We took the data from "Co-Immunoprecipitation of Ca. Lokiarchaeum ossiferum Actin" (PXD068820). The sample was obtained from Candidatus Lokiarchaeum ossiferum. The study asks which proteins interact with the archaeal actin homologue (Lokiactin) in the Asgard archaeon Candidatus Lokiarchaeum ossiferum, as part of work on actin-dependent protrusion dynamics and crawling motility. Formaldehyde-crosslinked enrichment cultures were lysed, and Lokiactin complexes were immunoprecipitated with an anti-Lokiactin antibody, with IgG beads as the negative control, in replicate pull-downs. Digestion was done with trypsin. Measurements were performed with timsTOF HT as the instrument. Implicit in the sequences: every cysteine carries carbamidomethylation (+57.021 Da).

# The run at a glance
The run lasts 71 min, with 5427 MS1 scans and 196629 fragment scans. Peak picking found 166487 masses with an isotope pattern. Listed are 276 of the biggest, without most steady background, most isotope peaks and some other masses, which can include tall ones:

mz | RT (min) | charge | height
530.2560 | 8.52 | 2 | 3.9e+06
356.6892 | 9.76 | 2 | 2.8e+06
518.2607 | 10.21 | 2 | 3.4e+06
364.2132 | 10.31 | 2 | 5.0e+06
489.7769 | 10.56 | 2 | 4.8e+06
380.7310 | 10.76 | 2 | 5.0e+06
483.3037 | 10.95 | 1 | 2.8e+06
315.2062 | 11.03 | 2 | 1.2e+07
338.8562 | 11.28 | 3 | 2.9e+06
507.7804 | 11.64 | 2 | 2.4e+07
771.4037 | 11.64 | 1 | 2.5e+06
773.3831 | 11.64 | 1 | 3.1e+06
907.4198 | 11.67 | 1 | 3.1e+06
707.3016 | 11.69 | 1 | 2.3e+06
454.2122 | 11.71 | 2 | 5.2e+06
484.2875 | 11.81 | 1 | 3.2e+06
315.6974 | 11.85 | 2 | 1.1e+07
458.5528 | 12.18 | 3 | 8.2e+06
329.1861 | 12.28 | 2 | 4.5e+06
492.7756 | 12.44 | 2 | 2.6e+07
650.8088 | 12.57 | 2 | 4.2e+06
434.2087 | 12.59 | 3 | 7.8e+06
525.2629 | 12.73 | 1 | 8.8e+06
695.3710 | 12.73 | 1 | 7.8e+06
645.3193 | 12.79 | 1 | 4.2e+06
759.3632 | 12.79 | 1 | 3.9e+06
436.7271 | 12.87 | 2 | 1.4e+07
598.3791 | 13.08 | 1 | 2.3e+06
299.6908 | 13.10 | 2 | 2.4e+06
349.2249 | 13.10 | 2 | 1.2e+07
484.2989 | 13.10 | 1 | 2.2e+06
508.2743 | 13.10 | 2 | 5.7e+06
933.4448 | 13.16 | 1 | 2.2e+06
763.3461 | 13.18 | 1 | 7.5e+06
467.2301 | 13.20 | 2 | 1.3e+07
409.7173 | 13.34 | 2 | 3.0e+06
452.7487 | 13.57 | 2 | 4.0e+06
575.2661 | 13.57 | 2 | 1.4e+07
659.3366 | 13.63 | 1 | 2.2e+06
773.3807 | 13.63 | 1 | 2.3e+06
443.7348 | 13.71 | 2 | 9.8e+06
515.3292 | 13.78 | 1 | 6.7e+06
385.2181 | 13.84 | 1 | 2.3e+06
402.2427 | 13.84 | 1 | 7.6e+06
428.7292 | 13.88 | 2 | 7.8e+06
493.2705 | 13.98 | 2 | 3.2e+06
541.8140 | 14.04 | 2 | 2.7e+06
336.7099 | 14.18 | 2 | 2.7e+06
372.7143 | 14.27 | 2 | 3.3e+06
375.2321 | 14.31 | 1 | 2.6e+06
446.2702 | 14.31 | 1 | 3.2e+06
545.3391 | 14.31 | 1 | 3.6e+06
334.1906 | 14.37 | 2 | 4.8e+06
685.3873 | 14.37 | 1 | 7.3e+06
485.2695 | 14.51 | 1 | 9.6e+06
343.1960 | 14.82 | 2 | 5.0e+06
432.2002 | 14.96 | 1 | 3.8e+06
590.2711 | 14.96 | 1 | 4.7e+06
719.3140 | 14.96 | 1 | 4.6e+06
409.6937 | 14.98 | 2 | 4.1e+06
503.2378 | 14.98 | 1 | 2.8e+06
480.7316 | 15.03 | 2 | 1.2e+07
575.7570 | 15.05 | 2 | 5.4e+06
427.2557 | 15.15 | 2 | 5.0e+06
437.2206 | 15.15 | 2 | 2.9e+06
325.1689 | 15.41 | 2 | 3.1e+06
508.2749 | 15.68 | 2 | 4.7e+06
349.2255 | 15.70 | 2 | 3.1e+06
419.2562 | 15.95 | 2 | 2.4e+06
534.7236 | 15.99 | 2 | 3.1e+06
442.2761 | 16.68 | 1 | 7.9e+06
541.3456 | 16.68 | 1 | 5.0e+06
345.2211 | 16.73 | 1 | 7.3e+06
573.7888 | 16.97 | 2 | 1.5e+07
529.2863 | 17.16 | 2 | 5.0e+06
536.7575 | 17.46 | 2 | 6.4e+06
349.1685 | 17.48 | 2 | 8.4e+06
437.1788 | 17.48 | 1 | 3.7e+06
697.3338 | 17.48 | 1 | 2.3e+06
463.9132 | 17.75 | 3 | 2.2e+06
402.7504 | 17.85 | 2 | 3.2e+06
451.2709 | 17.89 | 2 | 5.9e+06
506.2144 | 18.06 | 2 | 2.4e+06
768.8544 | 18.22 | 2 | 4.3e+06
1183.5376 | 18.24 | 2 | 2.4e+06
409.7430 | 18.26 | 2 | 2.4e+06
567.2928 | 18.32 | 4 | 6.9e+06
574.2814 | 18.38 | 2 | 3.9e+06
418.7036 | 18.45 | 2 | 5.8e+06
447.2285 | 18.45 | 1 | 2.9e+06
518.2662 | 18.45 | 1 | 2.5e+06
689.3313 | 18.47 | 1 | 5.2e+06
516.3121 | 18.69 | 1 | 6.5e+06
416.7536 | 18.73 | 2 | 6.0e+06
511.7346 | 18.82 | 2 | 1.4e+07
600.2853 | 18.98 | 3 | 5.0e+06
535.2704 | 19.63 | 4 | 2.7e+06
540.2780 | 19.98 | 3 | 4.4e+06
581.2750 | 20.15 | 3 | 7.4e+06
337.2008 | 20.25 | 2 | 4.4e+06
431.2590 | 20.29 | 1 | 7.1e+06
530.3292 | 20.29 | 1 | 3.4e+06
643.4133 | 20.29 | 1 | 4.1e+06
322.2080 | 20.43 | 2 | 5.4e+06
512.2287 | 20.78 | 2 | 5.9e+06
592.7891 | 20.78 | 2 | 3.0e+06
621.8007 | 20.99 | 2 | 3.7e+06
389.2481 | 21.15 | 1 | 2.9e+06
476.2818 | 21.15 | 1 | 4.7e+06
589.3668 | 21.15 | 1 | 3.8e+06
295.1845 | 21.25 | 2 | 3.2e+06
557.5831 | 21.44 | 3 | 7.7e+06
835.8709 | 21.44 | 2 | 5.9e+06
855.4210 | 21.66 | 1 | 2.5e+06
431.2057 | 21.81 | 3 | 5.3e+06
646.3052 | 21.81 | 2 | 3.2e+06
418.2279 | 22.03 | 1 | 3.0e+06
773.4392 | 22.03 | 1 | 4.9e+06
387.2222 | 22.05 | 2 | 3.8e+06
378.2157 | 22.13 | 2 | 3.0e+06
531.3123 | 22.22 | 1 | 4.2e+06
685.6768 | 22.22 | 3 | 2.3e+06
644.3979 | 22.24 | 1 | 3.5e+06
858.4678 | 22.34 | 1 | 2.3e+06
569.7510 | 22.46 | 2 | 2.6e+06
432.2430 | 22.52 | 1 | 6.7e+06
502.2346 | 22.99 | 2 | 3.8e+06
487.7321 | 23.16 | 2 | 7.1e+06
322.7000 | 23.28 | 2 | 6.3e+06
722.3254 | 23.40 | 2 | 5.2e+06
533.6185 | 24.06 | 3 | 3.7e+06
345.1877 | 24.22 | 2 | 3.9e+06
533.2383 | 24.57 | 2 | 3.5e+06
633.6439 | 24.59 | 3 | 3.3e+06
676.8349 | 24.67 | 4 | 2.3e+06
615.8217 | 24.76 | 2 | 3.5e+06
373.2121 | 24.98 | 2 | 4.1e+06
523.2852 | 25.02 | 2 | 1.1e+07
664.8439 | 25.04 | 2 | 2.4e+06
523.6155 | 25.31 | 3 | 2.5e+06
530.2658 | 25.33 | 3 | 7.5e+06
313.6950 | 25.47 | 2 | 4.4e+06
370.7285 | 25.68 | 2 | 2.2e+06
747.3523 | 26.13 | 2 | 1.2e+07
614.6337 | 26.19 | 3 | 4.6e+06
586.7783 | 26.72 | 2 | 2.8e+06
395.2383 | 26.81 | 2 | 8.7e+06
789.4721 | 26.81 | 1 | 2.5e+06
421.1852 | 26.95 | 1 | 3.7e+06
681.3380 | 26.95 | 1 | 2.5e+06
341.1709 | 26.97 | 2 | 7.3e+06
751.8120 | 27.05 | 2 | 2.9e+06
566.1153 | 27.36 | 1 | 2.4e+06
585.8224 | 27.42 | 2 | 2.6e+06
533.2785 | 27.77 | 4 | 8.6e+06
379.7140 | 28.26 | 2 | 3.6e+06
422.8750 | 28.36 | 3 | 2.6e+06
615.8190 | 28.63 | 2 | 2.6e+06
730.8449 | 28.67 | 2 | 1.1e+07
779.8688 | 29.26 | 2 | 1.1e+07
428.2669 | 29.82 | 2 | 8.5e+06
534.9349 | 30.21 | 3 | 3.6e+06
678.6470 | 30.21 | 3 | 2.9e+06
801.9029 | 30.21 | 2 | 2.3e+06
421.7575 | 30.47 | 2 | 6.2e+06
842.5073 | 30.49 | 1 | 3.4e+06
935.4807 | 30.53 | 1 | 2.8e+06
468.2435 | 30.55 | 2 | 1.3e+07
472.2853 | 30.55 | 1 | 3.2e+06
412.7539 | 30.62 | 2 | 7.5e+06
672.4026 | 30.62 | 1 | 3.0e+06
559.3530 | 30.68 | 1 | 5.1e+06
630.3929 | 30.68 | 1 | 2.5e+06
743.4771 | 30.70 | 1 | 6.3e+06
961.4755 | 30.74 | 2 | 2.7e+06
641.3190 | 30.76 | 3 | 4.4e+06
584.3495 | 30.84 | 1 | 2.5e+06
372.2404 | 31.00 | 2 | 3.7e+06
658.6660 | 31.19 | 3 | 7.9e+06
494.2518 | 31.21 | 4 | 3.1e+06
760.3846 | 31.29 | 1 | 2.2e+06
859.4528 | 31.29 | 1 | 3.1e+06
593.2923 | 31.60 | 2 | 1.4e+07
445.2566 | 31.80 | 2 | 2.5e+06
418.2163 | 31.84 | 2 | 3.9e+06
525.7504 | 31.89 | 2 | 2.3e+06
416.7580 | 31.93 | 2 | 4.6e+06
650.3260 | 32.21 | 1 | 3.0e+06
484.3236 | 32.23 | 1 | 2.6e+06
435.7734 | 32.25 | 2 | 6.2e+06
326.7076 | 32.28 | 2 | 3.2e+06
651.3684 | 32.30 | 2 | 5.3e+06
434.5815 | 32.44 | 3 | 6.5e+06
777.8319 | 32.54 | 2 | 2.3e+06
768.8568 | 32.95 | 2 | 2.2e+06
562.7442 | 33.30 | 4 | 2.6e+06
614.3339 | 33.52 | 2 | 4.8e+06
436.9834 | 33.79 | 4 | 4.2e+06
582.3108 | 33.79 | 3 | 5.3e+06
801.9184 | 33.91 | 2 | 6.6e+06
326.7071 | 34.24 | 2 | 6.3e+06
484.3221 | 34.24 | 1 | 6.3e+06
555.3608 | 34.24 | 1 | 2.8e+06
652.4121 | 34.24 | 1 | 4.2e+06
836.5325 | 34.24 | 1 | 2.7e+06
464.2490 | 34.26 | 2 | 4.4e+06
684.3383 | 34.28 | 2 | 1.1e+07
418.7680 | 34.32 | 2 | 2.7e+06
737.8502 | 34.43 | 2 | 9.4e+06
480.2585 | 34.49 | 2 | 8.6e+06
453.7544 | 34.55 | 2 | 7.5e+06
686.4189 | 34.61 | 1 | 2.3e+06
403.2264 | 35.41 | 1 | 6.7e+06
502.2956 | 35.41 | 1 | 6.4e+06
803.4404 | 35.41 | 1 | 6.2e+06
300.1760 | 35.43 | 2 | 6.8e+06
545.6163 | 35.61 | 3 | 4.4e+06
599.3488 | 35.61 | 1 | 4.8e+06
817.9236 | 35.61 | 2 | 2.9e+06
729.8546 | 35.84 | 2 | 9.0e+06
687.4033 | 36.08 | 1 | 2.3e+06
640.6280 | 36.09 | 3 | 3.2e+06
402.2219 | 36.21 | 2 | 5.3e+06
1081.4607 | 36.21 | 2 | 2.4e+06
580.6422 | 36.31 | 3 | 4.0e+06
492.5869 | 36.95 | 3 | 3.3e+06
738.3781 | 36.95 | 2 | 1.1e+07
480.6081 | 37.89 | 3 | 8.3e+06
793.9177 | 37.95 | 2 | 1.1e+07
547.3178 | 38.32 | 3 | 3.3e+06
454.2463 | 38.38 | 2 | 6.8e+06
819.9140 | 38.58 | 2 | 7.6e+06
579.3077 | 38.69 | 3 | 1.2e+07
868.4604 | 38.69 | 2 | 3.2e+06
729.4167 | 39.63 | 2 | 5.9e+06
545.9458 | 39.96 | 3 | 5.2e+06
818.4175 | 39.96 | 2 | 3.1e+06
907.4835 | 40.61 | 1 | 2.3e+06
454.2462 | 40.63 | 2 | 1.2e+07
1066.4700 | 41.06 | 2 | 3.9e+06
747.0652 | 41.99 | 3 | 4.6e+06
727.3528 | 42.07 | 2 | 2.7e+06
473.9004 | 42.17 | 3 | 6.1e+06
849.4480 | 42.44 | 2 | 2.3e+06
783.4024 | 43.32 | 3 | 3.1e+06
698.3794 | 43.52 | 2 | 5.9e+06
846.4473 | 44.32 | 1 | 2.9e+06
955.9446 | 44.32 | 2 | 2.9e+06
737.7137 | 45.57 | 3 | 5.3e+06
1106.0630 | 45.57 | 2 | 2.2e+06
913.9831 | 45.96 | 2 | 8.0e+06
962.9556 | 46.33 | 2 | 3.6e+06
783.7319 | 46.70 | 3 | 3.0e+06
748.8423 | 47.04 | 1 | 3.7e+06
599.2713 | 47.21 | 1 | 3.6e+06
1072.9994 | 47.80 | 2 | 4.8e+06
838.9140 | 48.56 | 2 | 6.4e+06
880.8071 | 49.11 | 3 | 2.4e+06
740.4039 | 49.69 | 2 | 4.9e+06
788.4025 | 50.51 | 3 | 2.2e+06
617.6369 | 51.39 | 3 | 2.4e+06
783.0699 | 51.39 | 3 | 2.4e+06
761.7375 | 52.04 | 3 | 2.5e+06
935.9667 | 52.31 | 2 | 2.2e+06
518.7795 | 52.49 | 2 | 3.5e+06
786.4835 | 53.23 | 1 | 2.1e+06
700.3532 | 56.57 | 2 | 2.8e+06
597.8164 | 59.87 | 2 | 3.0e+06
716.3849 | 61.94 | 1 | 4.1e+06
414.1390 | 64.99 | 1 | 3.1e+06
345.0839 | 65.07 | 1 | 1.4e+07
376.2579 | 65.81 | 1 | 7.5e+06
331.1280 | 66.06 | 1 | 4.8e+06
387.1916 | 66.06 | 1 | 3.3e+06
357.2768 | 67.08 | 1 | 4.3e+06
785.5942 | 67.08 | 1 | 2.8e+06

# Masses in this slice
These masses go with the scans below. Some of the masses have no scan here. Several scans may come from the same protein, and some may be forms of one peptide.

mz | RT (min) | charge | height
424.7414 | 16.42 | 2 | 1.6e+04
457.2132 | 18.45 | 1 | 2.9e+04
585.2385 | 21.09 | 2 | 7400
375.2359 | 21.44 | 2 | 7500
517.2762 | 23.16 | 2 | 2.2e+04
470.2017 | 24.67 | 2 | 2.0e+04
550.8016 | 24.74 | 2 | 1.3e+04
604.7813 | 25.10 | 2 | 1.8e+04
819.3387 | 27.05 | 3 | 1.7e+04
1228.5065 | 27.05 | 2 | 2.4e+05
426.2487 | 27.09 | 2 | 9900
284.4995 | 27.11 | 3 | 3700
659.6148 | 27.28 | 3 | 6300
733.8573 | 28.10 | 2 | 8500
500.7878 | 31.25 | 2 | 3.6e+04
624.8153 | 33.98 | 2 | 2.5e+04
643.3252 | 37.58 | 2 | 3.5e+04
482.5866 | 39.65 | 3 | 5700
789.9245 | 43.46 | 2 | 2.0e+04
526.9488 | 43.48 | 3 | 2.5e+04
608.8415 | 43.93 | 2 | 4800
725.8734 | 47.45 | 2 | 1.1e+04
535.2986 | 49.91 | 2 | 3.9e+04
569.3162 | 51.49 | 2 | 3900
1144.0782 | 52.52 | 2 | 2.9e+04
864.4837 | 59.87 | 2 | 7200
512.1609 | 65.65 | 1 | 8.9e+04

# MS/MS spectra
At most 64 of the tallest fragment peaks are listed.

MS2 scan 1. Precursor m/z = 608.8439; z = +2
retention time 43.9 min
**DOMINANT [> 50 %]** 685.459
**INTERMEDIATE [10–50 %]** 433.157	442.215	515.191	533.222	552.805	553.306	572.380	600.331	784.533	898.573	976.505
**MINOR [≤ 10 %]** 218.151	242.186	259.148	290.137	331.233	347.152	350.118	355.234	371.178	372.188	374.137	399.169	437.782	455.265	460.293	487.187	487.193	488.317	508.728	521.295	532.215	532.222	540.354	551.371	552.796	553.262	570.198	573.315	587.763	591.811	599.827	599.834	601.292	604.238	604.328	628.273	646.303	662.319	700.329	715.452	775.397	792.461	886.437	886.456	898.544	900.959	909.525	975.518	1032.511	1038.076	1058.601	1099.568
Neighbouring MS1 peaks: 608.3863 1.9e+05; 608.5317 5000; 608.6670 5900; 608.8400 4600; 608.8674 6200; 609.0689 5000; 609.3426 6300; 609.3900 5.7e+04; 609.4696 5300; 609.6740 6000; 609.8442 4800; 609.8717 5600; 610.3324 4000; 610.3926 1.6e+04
Fragment ions:
- 218.151: y2 +AK
- 331.233: y3 +I
- 572.380: y5 +LQ
- 685.459: y6 +L
- 784.533: y7 +V
- 898.573: y8 +N
- 1058.601: y9 +C
- 433.157: b4
- 532.215: b5 +V
- 886.437: b8 +LLQ
- 521.295: y9-NH3++
- 515.191: b5-NH3
- 628.273: b6-NH3
- 599.834: p-H2O++
- 600.331: p-NH3++
- 355.234: int LLQ
Leading candidate: TGCNVLLQIAK, 99%
From: Tetrahedral aminopeptidase (NEF87_001497, A0ABY6HNY3)

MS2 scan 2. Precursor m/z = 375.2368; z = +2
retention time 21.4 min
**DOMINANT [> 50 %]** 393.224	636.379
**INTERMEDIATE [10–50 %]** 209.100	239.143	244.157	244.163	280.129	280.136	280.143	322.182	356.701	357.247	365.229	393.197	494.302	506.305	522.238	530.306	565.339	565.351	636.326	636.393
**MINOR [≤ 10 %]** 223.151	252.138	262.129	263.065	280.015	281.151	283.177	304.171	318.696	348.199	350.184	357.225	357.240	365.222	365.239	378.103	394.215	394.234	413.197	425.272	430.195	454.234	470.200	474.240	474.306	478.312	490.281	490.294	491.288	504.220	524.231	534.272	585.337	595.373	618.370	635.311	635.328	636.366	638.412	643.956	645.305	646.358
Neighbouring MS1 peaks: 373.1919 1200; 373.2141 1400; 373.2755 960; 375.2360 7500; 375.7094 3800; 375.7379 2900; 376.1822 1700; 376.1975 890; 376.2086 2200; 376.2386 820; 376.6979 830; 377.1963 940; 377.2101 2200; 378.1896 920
Fragment ions:
- 244.163: y2 +PK
- 357.247: y3 +L
- 494.302: y4 +H
- 565.351: y5 +A
- 283.177: y5++
- 636.379: y6 +A
- 318.696: y6++
- 393.224: b4
- 506.305: b5 +L
- 239.143: y4-NH3++
- 585.337: b6-H2O
- 365.229: a4
- 478.312: a5
- 348.199: int HLP
Leading candidate: IAAHLPK, 95%
From: Small ribosomal subunit protein uS17 (rps17, A0ABY6HUU1)

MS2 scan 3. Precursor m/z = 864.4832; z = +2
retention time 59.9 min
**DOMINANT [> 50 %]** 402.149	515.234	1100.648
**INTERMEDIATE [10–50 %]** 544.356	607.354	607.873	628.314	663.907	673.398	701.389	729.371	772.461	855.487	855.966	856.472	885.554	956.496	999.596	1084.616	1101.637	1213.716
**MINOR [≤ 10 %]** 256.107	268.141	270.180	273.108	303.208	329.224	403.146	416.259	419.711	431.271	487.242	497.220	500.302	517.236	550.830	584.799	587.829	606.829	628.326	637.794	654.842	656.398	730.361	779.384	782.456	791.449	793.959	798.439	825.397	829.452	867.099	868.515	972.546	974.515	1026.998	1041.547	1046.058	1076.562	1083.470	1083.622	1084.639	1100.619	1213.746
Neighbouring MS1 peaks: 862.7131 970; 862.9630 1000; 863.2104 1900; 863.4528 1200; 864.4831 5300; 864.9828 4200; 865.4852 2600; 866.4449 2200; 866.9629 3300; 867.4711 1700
Fragment ions:
- 303.208: y2 +RK
- 431.271: y3 +Q
- 544.356: y4 +I
- 673.398: y5 +E
- 772.461: y6 +V
- 885.554: y7 +I
- 999.596: y8 +N
- 500.302: y8++
- 1100.648: y9 +T
- 550.830: y9++
- 1213.716: y10 +I
- 663.907: y11++ +L
- 273.108: b2 +(ac)-TE
- 402.149: b3 +E
- 515.234: b4 +L
- 628.314: b5 +I
- 729.371: b6 +T
- 956.496: b8 +NI
- 868.515: y7-NH3
- 1083.622: y9-NH3
- 497.220: b4-H2O
- 825.397: b7-H2O
- 487.242: a4
- 855.487: p-H2O++
- 855.966: p-NH3++
- 856.472: p-NH3++ isotope
Leading candidate: (ac)-TEELITNIVEIQRK, 99%
From: Tetrahedral aminopeptidase (NEF87_001497, A0ABY6HNY3)

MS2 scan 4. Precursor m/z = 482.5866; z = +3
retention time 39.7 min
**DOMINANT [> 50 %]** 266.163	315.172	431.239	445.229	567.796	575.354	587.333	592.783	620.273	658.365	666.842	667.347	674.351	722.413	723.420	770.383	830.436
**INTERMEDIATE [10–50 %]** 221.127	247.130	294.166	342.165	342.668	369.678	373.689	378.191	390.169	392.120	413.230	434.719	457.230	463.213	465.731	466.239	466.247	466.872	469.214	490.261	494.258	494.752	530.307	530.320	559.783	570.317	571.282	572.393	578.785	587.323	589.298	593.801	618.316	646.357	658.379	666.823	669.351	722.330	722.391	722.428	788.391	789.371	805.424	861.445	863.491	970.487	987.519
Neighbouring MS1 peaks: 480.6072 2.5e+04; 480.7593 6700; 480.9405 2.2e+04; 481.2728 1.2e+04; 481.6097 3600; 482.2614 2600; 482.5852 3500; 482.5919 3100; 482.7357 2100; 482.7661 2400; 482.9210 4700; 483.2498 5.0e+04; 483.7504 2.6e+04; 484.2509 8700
Fragment ions:
- 431.239: y3 +FHK
- 530.307: y4 +V
- 587.333: y5 +G
- 294.166: y5++
- 658.365: y6 +A
- 987.519: y10
- 494.258: y10++
- 567.796: y11++ +F
- 618.316: y12++ +T
- 666.842: y13++ +P
- 674.351: b7
- 788.391: b8 +N
- 266.163: y2-H2O
- 413.230: y3-H2O
- 378.191: y7-NH3++
- 457.230: y9-NH3++
- 970.487: y10-NH3
- 770.383: b8-H2O
- 646.357: a7
- 667.347: y13++ isotope
Leading candidate: LPTFGGTNAGVFHK, 99%
From: Tetrahedral aminopeptidase (NEF87_001497, A0ABY6HNY3)

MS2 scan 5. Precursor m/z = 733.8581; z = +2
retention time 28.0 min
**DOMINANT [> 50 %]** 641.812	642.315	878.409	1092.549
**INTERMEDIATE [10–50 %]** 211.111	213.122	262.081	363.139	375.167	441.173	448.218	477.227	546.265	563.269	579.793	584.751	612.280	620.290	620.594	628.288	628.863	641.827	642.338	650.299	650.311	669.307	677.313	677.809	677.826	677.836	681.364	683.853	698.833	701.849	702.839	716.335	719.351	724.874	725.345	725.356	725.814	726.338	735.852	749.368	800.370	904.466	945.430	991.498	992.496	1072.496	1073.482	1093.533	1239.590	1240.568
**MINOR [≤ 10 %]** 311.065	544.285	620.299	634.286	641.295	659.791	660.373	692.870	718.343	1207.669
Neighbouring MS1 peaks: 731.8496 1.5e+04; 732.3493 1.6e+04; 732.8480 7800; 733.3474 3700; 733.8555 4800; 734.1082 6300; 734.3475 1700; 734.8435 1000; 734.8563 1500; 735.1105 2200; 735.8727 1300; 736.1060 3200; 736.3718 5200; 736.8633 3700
Fragment ions:
- 563.269: y5
- 650.299: y6 +S
- 749.368: y7 +V
- 878.409: y8 +E
- 991.498: y9 +I
- 1092.549: y10 +T
- 1239.590: y11 +M(ox)
- 620.290: y11++
- 677.313: y12++ +N
- 375.167: b3 +INM(ox)
- 718.343: b6 +TIE
- 211.111: b2-NH3
- 725.345: p-NH3++
- 677.809: y12++ isotope
- 992.496: y9 isotope
Leading candidate: INM(ox)TIEVSSAEEK, 99%
From: DUF11 domain-containing protein (NEF87_004105, A0ABY6HWE5)

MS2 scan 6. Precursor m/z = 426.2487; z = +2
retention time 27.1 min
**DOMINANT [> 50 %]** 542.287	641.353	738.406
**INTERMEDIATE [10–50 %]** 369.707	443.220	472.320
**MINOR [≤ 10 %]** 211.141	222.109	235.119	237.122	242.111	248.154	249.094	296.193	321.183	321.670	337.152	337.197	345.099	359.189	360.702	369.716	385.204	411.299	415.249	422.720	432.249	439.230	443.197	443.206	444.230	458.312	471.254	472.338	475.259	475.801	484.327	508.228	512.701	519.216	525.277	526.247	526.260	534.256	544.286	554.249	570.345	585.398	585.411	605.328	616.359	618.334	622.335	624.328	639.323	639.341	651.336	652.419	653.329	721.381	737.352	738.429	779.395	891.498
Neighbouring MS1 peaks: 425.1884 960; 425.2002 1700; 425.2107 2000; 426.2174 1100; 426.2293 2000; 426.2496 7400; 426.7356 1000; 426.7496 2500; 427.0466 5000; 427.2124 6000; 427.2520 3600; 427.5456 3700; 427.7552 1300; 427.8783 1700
Fragment ions:
- 443.220: y3 +HMR
- 542.287: y4 +V
- 641.353: y5 +V
- 321.183: y5++
- 738.406: y6 +P
- 369.707: y6++
- 211.141: b2 +IP
- 624.328: y5-NH3
- 721.381: y6-NH3
Leading candidate: IPVVHMR, 90%
From: DUF11 domain-containing protein (NEF87_004105, A0ABY6HWE5)

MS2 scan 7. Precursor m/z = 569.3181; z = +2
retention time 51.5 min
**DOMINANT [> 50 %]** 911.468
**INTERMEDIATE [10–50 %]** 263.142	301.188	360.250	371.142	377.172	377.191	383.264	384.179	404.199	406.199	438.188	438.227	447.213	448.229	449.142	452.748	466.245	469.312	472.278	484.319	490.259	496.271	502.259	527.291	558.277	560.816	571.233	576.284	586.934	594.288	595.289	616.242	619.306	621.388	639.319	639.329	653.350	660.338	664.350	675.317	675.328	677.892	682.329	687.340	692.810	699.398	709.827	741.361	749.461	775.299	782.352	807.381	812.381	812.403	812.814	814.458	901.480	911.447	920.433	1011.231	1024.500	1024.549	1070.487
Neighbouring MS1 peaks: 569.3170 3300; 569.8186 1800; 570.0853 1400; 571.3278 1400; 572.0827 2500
Fragment ions:
- 447.213: y5
- 594.288: y6 +F
- 741.361: y7 +F
- 812.403: y8 +A
- 911.468: y9 +V
- 1024.549: y10 +I
- 576.284: y6-H2O
- 560.816: p-NH3++
Leading candidate: IIVAFFADGGK, 99%
From: PCI domain-containing protein (NEF87_003698, A0ABY6HV68)

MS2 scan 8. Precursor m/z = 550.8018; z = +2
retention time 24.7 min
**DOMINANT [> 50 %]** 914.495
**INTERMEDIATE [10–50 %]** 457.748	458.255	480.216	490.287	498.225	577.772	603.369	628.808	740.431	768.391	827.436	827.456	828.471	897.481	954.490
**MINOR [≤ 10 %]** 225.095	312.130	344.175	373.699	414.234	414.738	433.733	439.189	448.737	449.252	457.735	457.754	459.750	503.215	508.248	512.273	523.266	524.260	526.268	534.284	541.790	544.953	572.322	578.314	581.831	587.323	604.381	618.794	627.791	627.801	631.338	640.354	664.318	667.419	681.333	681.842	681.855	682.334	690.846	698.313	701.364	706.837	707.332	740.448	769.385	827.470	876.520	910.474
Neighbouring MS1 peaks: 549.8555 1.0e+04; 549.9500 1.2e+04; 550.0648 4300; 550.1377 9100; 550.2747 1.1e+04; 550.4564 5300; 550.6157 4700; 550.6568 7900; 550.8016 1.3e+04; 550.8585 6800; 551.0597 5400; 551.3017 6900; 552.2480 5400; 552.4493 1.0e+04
Fragment ions:
- 490.287: y4
- 603.369: y5 +L
- 740.431: y6 +H
- 827.456: y7 +S
- 414.234: y7++
- 914.495: y8 +S
- 457.748: y8++
- 498.225: b5
- 954.490: b9
- 897.481: y8-NH3
- 448.737: y8-H2O++
- 480.216: b5-H2O
- 541.790: p-H2O++
- 312.130: int SSH
Leading candidate: SVSSHLTLEK, 99%
From: H(2):CoB-CoM heterodisulfide,ferredoxin reductase subunit B (NEF87_002031, A0ABY6HQG5)

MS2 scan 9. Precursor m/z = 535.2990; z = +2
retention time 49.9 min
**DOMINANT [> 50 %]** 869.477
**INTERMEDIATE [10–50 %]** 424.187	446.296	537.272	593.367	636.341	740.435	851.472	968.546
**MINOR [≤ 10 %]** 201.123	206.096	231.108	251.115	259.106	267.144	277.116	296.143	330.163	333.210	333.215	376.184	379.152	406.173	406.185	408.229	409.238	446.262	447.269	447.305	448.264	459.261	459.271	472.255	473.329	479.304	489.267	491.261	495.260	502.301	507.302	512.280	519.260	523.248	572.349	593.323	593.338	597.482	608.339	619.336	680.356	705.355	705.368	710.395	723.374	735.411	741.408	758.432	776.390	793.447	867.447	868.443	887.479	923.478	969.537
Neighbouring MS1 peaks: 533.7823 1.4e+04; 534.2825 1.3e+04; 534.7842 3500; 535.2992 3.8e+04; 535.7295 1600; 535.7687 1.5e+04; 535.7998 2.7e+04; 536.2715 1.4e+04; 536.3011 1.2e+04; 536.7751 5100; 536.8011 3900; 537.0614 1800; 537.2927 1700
Fragment ions:
- 333.215: y3 +VSK
- 446.296: y4 +L
- 593.367: y5 +F
- 740.435: y6 +F
- 869.477: y7 +E
- 968.546: y8 +V
- 201.123: b2 +TV
- 330.163: b3 +E
- 923.478: b8
- 851.472: y7-H2O
- 259.106: int EF-H2O
- 277.116: int EF
- 376.184: int VEF
- 406.173: int EFF-H2O
- 408.229: int FFL
- 424.187: int EFF
- 537.272: int EFFL
Leading candidate: TVEFFLVSK, 99%
From: DUF11 domain-containing protein (NEF87_004105, A0ABY6HWE5)

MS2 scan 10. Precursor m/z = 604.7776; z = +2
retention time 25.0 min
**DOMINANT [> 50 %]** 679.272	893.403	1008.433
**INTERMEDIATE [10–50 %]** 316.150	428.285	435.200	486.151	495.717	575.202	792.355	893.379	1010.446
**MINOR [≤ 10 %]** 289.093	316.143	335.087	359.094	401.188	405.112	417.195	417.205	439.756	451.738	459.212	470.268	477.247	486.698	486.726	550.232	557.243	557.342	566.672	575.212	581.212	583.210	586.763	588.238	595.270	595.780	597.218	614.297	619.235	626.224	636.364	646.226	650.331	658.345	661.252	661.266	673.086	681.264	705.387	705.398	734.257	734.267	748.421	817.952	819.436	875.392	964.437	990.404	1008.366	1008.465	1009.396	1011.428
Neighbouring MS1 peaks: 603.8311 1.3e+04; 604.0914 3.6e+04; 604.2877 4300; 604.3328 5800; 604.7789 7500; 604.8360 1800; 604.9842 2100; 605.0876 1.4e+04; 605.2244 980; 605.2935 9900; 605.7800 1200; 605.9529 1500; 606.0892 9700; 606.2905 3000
Fragment ions:
- 435.200: y3 +CQK
- 550.232: y4 +D
- 679.272: y5 +E
- 792.355: y6 +I
- 893.403: y7 +T
- 1008.433: y8 +D
- 316.150: b3 +SLD
- 417.195: b4 +T
- 661.266: y5-H2O
- 875.392: y7-H2O
- 495.717: y8-H2O++
- 595.780: p-H2O++
- 459.212: int DTIE
Leading candidate: SLDTIEDCQK, 99%
From: PCI domain-containing protein (NEF87_003698, A0ABY6HV68)

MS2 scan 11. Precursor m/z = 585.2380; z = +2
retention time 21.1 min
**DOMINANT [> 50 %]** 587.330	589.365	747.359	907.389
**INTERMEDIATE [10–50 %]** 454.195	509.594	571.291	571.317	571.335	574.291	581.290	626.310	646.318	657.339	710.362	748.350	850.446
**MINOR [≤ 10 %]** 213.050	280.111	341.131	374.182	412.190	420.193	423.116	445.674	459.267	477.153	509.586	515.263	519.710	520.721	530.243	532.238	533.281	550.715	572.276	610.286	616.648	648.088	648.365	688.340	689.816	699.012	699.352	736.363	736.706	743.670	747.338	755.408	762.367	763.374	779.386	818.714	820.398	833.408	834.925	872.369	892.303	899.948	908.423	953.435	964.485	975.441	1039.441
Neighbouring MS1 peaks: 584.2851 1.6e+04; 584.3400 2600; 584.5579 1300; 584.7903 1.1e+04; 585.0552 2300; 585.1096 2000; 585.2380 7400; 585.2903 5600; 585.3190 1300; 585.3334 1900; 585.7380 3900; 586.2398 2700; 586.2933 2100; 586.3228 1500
Fragment ions:
- 459.267: y5
- 587.330: y7 +GA
- 747.359: y8 +C
- 374.182: y8++
- 907.389: y9 +C
- 454.195: y9++
- 519.710: y10++ +M
- 423.116: b3 +MMC
Leading candidate: MMCCGAGGAVR, 99%
From: H(2):CoB-CoM heterodisulfide,ferredoxin reductase subunit B (NEF87_002031, A0ABY6HQG5)

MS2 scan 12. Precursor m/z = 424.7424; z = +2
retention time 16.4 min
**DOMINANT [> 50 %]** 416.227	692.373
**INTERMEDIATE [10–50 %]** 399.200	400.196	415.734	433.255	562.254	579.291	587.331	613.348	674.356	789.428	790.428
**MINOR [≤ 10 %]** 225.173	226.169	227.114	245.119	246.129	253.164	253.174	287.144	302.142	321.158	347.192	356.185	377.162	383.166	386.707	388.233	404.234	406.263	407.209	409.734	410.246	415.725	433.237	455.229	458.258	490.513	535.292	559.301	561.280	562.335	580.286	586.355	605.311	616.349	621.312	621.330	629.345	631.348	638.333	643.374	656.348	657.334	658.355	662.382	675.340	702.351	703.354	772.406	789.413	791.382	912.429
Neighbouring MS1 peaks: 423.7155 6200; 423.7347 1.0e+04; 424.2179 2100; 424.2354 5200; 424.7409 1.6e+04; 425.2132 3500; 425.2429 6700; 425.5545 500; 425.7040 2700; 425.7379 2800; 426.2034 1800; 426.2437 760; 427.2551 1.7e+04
Fragment ions:
- 416.227: y4
- 579.291: y5 +Y
- 692.373: y6 +L
- 433.255: b3 +RLY
- 587.331: b5 +PG
- 674.356: b6 +S
- 302.142: y3-NH3
- 399.200: y4-NH3
- 561.280: y5-H2O
- 562.254: y5-NH3
- 675.340: y6-NH3
- 253.164: b2-NH3
- 656.348: b6-H2O
- 657.334: b6-NH3
- 415.734: p-H2O++
Leading candidate: RLYPGSR, 99%
From: Tetrahedral aminopeptidase (NEF87_001497, A0ABY6HNY3)

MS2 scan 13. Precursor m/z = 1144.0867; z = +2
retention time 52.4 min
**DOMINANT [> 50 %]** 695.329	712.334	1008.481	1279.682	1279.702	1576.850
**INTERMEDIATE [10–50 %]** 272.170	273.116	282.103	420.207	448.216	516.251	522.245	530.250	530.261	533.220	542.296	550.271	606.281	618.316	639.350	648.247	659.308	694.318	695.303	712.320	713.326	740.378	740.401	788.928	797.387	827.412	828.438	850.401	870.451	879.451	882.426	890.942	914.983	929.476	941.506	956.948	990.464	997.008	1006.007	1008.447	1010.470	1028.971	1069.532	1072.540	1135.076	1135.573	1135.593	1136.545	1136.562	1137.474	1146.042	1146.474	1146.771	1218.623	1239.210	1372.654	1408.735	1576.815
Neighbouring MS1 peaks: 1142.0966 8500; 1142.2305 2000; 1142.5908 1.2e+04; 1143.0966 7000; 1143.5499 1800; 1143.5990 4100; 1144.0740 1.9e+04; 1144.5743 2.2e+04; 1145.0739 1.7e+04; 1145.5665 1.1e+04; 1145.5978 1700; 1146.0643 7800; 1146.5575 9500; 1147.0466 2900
Fragment ions:
- 272.170: y2 +PR
- 530.261: y4 +EE
- 740.401: y6 +PI
- 827.412: y7 +S
- 1069.532: y9 +EI
- 1279.682: y11 +PL
- 1006.007: y19++
- 448.216: b4
- 712.334: b6 +TY
- 1008.481: b10
- 1218.623: b12 +PL
- 997.008: y19-H2O++
- 694.318: b6-H2O
- 695.303: b6-NH3
- 990.464: b10-H2O
- 1135.076: p-H2O++
- 1135.573: p-NH3++
- 273.116: int GNT
Leading candidate: YLGNTYPAGAPLEISPIEEPR, 90%
From: DUF11 domain-containing protein (NEF87_004105, A0ABY6HWE5)

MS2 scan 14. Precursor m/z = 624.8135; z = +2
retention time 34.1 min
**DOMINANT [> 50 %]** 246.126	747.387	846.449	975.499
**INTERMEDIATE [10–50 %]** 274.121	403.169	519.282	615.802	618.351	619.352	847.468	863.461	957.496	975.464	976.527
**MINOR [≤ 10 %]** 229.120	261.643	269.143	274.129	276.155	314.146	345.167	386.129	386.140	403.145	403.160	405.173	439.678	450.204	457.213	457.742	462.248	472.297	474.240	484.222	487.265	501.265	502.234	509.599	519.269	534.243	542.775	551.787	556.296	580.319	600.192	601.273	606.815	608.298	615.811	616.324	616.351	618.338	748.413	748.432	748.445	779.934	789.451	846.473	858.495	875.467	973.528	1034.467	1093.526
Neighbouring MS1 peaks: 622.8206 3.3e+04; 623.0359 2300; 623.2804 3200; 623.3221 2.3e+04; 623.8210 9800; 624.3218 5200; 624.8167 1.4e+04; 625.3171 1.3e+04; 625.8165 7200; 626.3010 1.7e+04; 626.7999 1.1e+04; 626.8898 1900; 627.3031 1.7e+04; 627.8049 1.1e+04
Fragment ions:
- 462.248: y4
- 519.282: y5 +G
- 618.351: y6 +V
- 747.387: y7 +E
- 846.449: y8 +V
- 975.499: y9 +E
- 274.121: b2 +CI
- 403.169: b3 +E
- 502.234: b4 +V
- 501.265: y5-H2O
- 957.496: y9-H2O
- 484.222: b4-H2O
- 246.126: a2
- 474.240: a4
- 615.802: p-H2O++
- 229.120: int EV
Leading candidate: CIEVEVGDTVK, 99%
From: Small ribosomal subunit protein uS17 (rps17, A0ABY6HUU1)

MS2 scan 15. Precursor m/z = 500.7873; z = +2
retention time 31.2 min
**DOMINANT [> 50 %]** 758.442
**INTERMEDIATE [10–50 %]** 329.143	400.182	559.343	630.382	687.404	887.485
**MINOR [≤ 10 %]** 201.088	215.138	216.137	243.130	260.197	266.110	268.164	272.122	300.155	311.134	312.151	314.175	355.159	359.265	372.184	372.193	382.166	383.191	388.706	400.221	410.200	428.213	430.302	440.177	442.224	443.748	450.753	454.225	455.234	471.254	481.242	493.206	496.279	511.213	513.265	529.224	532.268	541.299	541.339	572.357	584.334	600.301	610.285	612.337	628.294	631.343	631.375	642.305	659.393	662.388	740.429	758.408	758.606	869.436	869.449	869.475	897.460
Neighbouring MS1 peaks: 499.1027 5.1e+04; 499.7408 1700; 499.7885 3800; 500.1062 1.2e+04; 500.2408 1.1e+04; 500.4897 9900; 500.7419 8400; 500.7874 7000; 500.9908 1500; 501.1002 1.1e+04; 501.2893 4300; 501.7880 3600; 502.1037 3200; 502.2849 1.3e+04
Fragment ions:
- 260.197: y2 +LK
- 359.265: y3 +V
- 430.302: y4 +A
- 559.343: y5 +E
- 630.382: y6 +A
- 687.404: y7 +G
- 758.442: y8 +A
- 887.485: y9 +E
- 243.130: b2 +LE
- 314.175: b3 +A
- 442.224: b5 +GA
- 642.305: b7 +EA
- 541.339: y5-H2O
- 740.429: y8-H2O
- 869.475: y9-H2O
- 215.138: a2
- 201.088: int EA
- 272.122: int AEA
- 300.155: int EAV
- 329.143: int EAGA
Leading candidate: LEAGAEAVLK, 99%
From: DUF11 domain-containing protein (NEF87_004105, A0ABY6HWE5)

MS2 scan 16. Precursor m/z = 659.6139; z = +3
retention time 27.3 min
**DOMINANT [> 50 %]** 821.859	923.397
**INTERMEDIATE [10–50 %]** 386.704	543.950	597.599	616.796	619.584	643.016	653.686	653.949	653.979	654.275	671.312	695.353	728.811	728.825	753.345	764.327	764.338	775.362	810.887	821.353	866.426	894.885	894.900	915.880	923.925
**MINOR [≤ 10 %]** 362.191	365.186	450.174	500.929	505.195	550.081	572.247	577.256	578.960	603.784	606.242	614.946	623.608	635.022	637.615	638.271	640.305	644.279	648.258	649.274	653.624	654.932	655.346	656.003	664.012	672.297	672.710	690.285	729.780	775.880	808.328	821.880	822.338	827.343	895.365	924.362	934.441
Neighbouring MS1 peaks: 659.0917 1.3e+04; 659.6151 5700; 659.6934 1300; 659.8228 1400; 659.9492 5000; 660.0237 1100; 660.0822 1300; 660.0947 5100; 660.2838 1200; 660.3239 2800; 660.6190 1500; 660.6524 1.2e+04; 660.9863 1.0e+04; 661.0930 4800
Fragment ions:
- 365.186: y3 +SMK
- 753.345: y7
- 671.312: y12++
- 728.811: y13++ +D
- 764.338: y14++ +A
- 821.353: y15++ +N
- 894.885: y16++ +F
- 923.397: y17++ +G
- 450.174: b4
- 648.258: b12++
- 915.880: b17++
- 690.285: b13-NH3++
- 653.624: p-H2O+++
- 653.949: p-NH3+++
- 821.859: y15++ isotope
Leading candidate: MGFNADERSESATSESMK, 99%
From: DUF11 domain-containing protein (NEF87_004105, A0ABY6HWE5)

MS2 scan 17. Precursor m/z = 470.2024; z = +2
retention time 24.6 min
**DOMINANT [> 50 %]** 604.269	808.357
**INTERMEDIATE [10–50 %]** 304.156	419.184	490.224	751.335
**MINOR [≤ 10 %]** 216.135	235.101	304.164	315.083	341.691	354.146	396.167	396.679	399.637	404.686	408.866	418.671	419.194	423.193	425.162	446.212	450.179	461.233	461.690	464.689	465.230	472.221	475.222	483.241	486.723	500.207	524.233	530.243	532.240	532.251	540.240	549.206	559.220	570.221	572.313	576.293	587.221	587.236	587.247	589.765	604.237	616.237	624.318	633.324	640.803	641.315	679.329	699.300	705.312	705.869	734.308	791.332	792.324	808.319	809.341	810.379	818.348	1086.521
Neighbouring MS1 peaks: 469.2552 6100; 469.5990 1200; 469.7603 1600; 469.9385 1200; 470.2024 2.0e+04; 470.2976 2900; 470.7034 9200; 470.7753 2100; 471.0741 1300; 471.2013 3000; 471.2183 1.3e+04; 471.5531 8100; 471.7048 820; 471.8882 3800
Fragment ions:
- 304.164: y2 +ER
- 419.184: y3 +D
- 490.224: y4 +A
- 604.269: y5 +N
- 751.335: y6 +F
- 808.357: y7 +G
- 404.686: y7++
- 450.179: b4
- 472.221: y4-H2O
- 587.247: y5-NH3
- 734.308: y6-NH3
- 791.332: y7-NH3
- 396.167: y7-NH3++
- 461.690: p-NH3++
Leading candidate: MGFNADER, 99%
From: DUF11 domain-containing protein (NEF87_004105, A0ABY6HWE5)

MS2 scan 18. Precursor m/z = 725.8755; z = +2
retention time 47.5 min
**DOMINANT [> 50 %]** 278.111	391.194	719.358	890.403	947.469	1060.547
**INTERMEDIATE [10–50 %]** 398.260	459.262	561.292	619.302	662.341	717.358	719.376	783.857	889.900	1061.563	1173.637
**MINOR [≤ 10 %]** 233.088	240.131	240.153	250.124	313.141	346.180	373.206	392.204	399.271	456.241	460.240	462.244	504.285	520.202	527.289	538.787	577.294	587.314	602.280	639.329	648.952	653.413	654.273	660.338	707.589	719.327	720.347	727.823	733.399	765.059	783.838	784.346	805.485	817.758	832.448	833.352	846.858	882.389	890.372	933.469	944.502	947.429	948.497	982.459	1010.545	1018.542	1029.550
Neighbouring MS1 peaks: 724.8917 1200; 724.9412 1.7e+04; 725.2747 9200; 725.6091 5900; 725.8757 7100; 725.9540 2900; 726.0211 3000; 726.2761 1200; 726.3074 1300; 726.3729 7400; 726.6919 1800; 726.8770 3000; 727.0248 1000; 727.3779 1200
Fragment ions:
- 561.292: y5
- 662.341: y6 +T
- 719.358: y7 +G
- 832.448: y8 +I
- 947.469: y9 +D
- 1060.547: y10 +I
- 1173.637: y11 +I
- 587.314: y11++
- 278.111: b2 +YN
- 391.194: b3 +I
- 504.285: b4 +I
- 619.302: b5 +D
- 602.280: b5-NH3
- 250.124: a2
- 717.358: p-NH3++
Leading candidate: YNIIDIGTAEVDK, 99%
From: DUF11 domain-containing protein (NEF87_004105, A0ABY6HWE5)

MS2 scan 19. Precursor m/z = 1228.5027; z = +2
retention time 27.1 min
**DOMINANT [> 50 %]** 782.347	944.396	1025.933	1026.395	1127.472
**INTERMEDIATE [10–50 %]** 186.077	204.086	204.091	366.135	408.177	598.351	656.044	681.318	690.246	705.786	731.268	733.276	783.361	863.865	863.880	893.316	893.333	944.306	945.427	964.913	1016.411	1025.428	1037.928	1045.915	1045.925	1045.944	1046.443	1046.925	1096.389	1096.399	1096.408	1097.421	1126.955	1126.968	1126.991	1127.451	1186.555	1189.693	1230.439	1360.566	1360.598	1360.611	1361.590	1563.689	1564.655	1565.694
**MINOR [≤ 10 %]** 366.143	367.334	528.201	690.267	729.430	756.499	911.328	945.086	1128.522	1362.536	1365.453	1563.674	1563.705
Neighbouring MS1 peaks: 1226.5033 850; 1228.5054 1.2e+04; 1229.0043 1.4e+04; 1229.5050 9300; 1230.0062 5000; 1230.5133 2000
Fragment ions:
- 944.396: y8
- 782.347: b7
- 186.077: ox HexNAc-H2O
- 204.086: ox HexNAc
- 366.143: ox HexHexNAc
- 528.201: ox Hex2HexNAc
- 1025.428: Y5++
- 1360.598: Y1
- 1563.674: Y2
Leading candidate: VN(HexNAc4Hex3)QSHESDNK, 90%
From: Radical SAM core domain-containing protein (NEF87_004477, A0ABY6HZ93)

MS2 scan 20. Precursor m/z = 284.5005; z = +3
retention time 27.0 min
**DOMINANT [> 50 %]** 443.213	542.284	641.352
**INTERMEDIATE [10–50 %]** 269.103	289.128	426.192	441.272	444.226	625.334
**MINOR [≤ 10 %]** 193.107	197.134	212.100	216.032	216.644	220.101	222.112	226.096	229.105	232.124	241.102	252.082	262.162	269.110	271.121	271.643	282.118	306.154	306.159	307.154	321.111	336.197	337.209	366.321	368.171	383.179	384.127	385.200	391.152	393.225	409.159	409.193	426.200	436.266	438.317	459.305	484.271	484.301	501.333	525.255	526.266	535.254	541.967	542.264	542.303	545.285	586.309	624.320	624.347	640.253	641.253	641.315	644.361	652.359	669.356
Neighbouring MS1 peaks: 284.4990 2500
Same neutral mass as scan 6, in a different charge state and at about the same time. Recurring here: scan 6's y3, y4 and y5.
Fragment ions:
- 306.159: y2 +MR
- 443.213: y3 +H
- 222.112: y3++
- 542.284: y4 +V
- 271.643: y4++
- 641.352: y5 +V
- 289.128: y2-NH3
- 426.192: y3-NH3
- 525.255: y4-NH3
- 624.320: y5-NH3
- 269.103: int HM
- 368.171: int VHM
Leading candidate: IPVVHMR, 95%
From: DUF11 domain-containing protein (NEF87_004105, A0ABY6HWE5)

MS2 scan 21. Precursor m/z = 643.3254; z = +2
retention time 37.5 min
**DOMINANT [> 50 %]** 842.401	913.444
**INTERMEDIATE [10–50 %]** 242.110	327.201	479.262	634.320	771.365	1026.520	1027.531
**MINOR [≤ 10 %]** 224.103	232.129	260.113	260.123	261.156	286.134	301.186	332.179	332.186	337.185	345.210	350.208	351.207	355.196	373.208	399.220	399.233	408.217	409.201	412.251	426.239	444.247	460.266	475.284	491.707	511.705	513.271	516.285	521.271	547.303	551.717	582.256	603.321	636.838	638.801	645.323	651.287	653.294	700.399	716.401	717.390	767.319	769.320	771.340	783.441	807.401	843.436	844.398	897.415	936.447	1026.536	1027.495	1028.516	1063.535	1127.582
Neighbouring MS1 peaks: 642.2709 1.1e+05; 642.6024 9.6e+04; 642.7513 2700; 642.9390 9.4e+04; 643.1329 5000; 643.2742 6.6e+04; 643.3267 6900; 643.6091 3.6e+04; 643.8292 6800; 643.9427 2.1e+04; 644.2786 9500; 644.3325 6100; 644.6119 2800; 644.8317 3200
Fragment ions:
- 261.156: y2 +NK
- 332.186: y3 +A
- 479.262: y4 +F
- 771.365: y6 +EY
- 842.401: y7 +A
- 913.444: y8 +A
- 1026.520: y9 +I
- 1127.582: y10 +T
- 260.123: b3 +TGT
- 373.208: b4 +I
- 444.247: b5 +A
- 807.401: b8 +AEY
- 242.110: b3-H2O
- 355.196: b4-H2O
- 426.239: b5-H2O
- 936.447: b9-H2O
- 232.129: a3
- 634.320: p-H2O++
- 1027.531: y9 isotope
Leading candidate: TGTIAAEYFANK, 99%
From: DUF11 domain-containing protein (NEF87_004105, A0ABY6HWE5)

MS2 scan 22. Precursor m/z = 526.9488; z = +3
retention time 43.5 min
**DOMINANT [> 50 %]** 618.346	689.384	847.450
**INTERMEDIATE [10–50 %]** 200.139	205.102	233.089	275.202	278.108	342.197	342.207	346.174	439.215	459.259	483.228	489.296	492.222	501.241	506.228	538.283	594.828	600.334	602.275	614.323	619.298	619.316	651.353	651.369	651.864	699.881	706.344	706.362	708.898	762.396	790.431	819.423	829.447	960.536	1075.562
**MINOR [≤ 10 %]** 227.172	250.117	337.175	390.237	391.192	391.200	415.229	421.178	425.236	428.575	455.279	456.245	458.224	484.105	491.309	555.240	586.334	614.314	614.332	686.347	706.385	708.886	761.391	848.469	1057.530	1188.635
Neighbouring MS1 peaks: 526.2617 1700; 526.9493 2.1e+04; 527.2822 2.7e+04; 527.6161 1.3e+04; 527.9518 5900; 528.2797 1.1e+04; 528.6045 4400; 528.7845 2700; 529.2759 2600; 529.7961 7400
Compared with scan 18, the neutral mass is about 128.09 Da heavier. The peaks in common include scan 18's b3 and b5. Shifted by that mass: that scan's y5 to 689.384 (y6 here), y6 to 790.431 (y7 here), y7 to 847.450 (y8 here), y8 to 960.536 (y9 here), y9 to 1075.562 (y10 here).
Fragment ions:
- 390.237: y3 +DKK
- 489.296: y4 +V
- 618.346: y5 +E
- 689.384: y6 +A
- 790.431: y7 +T
- 847.450: y8 +G
- 960.536: y9 +I
- 1075.562: y10 +D
- 538.283: y10++
- 1188.635: y11 +I
- 594.828: y11++
- 651.369: y12++ +I
- 391.200: b3 +YNI
- 619.316: b5 +ID
- 600.334: y5-H2O
- 829.447: y8-H2O
- 415.229: y8-H2O++
- 699.881: y13-NH3++
- 602.275: b5-NH3
- 250.117: a2
- 456.245: int NIID
Leading candidate: YNIIDIGTAEVDKK, 99%
From: DUF11 domain-containing protein (NEF87_004105, A0ABY6HWE5)

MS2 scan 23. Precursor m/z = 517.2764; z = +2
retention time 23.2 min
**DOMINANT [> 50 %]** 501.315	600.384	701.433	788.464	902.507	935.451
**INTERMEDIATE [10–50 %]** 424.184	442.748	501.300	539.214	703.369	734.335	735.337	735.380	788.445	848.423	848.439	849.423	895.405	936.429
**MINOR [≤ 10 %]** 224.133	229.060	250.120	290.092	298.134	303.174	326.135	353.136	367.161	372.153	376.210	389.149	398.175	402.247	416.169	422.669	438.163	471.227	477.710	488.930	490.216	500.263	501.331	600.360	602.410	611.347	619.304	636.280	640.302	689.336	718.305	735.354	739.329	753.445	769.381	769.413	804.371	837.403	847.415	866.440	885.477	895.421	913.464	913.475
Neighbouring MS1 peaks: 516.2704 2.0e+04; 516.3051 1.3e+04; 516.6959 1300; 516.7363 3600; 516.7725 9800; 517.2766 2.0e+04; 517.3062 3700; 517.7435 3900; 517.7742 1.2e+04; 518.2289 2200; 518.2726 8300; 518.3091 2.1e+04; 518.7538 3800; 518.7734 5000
Fragment ions:
- 402.247: y3 +VQR
- 501.315: y4 +V
- 600.384: y5 +V
- 701.433: y6 +T
- 788.464: y7 +S
- 902.507: y8 +N
- 885.477: y8-NH3
- 442.748: y8-H2O++
Leading candidate: MNSTVVVQR, 99%
From: Small ribosomal subunit protein uS17 (rps17, A0ABY6HUU1)

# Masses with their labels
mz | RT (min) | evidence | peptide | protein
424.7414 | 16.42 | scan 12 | RLYPGSR | Tetrahedral aminopeptidase (A0ABY6HNY3)
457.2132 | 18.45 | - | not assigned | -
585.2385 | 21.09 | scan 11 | MMCCGAGGAVR | H(2):CoB-CoM heterodisulfide,ferredoxin reductase subunit B (A0ABY6HQG5)
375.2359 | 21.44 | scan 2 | IAAHLPK | rps17
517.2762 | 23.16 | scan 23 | MNSTVVVQR | rps17
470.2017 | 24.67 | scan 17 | MGFNADER | DUF11 domain-containing protein (A0ABY6HWE5)
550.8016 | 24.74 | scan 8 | SVSSHLTLEK | H(2):CoB-CoM heterodisulfide,ferredoxin reductase subunit B (A0ABY6HQG5)
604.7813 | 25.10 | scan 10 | SLDTIEDCQK | PCI domain-containing protein (A0ABY6HV68)
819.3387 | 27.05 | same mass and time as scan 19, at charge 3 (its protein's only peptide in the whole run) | VN(HexNAc4Hex3)QSHESDNK | Radical SAM core domain-containing protein (A0ABY6HZ93) (rests on one peptide)
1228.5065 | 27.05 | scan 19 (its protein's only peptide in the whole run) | VN(HexNAc4Hex3)QSHESDNK | Radical SAM core domain-containing protein (A0ABY6HZ93) (rests on one peptide)
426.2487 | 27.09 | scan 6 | IPVVHMR | DUF11 domain-containing protein (A0ABY6HWE5)
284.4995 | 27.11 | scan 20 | IPVVHMR | DUF11 domain-containing protein (A0ABY6HWE5)
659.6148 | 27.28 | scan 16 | MGFNADERSESATSESMK | DUF11 domain-containing protein (A0ABY6HWE5)
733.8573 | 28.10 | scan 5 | INM(ox)TIEVSSAEEK | DUF11 domain-containing protein (A0ABY6HWE5)
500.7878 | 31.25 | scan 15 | LEAGAEAVLK | DUF11 domain-containing protein (A0ABY6HWE5)
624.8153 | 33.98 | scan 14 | CIEVEVGDTVK | rps17
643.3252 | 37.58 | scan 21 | TGTIAAEYFANK | DUF11 domain-containing protein (A0ABY6HWE5)
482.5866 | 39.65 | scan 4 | LPTFGGTNAGVFHK | Tetrahedral aminopeptidase (A0ABY6HNY3)
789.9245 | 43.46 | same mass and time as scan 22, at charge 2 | YNIIDIGTAEVDKK | DUF11 domain-containing protein (A0ABY6HWE5)
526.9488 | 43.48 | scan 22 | YNIIDIGTAEVDKK | DUF11 domain-containing protein (A0ABY6HWE5)
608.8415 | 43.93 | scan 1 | TGCNVLLQIAK | Tetrahedral aminopeptidase (A0ABY6HNY3)
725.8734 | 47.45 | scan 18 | YNIIDIGTAEVDK | DUF11 domain-containing protein (A0ABY6HWE5)
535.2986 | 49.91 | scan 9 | TVEFFLVSK | DUF11 domain-containing protein (A0ABY6HWE5)
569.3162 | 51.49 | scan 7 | IIVAFFADGGK | PCI domain-containing protein (A0ABY6HV68)
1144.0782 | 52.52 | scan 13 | YLGNTYPAGAPLEISPIEEPR | DUF11 domain-containing protein (A0ABY6HWE5)
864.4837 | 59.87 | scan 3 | (ac)-TEELITNIVEIQRK | Tetrahedral aminopeptidase (A0ABY6HNY3)
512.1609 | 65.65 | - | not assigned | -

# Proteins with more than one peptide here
- Scans 1, 3, 4 and 12: 4 peptides of Tetrahedral aminopeptidase (NEF87_001497, A0ABY6HNY3). These scans cover residues 2-15, 99-105, 189-199 and 299-312 of its 360 residues.
- Scans 2, 14 and 23: 3 peptides of Small ribosomal subunit protein uS17 (rps17, A0ABY6HUU1). These scans cover residues 47-55 and 74-91 of its 114 residues.
- Scans 5, 6, 9, 13, 15, 16, 17, 18, 20, 21 and 22: 10 peptides of DUF11 domain-containing protein (NEF87_004105, A0ABY6HWE5). These scans cover residues 5-18, 89-106, 320-342, 345-356, 455-463 and 636-663 of its 764 residues.
- Scans 7 and 10: 2 peptides of PCI domain-containing protein (NEF87_003698, A0ABY6HV68). These scans cover residues 200-210 and 473-482 of its 697 residues.
- Scans 8 and 11: 2 peptides of H(2):CoB-CoM heterodisulfide,ferredoxin reductase subunit B (NEF87_002031, A0ABY6HQG5). These scans cover residues 205-215 and 220-229 of its 326 residues.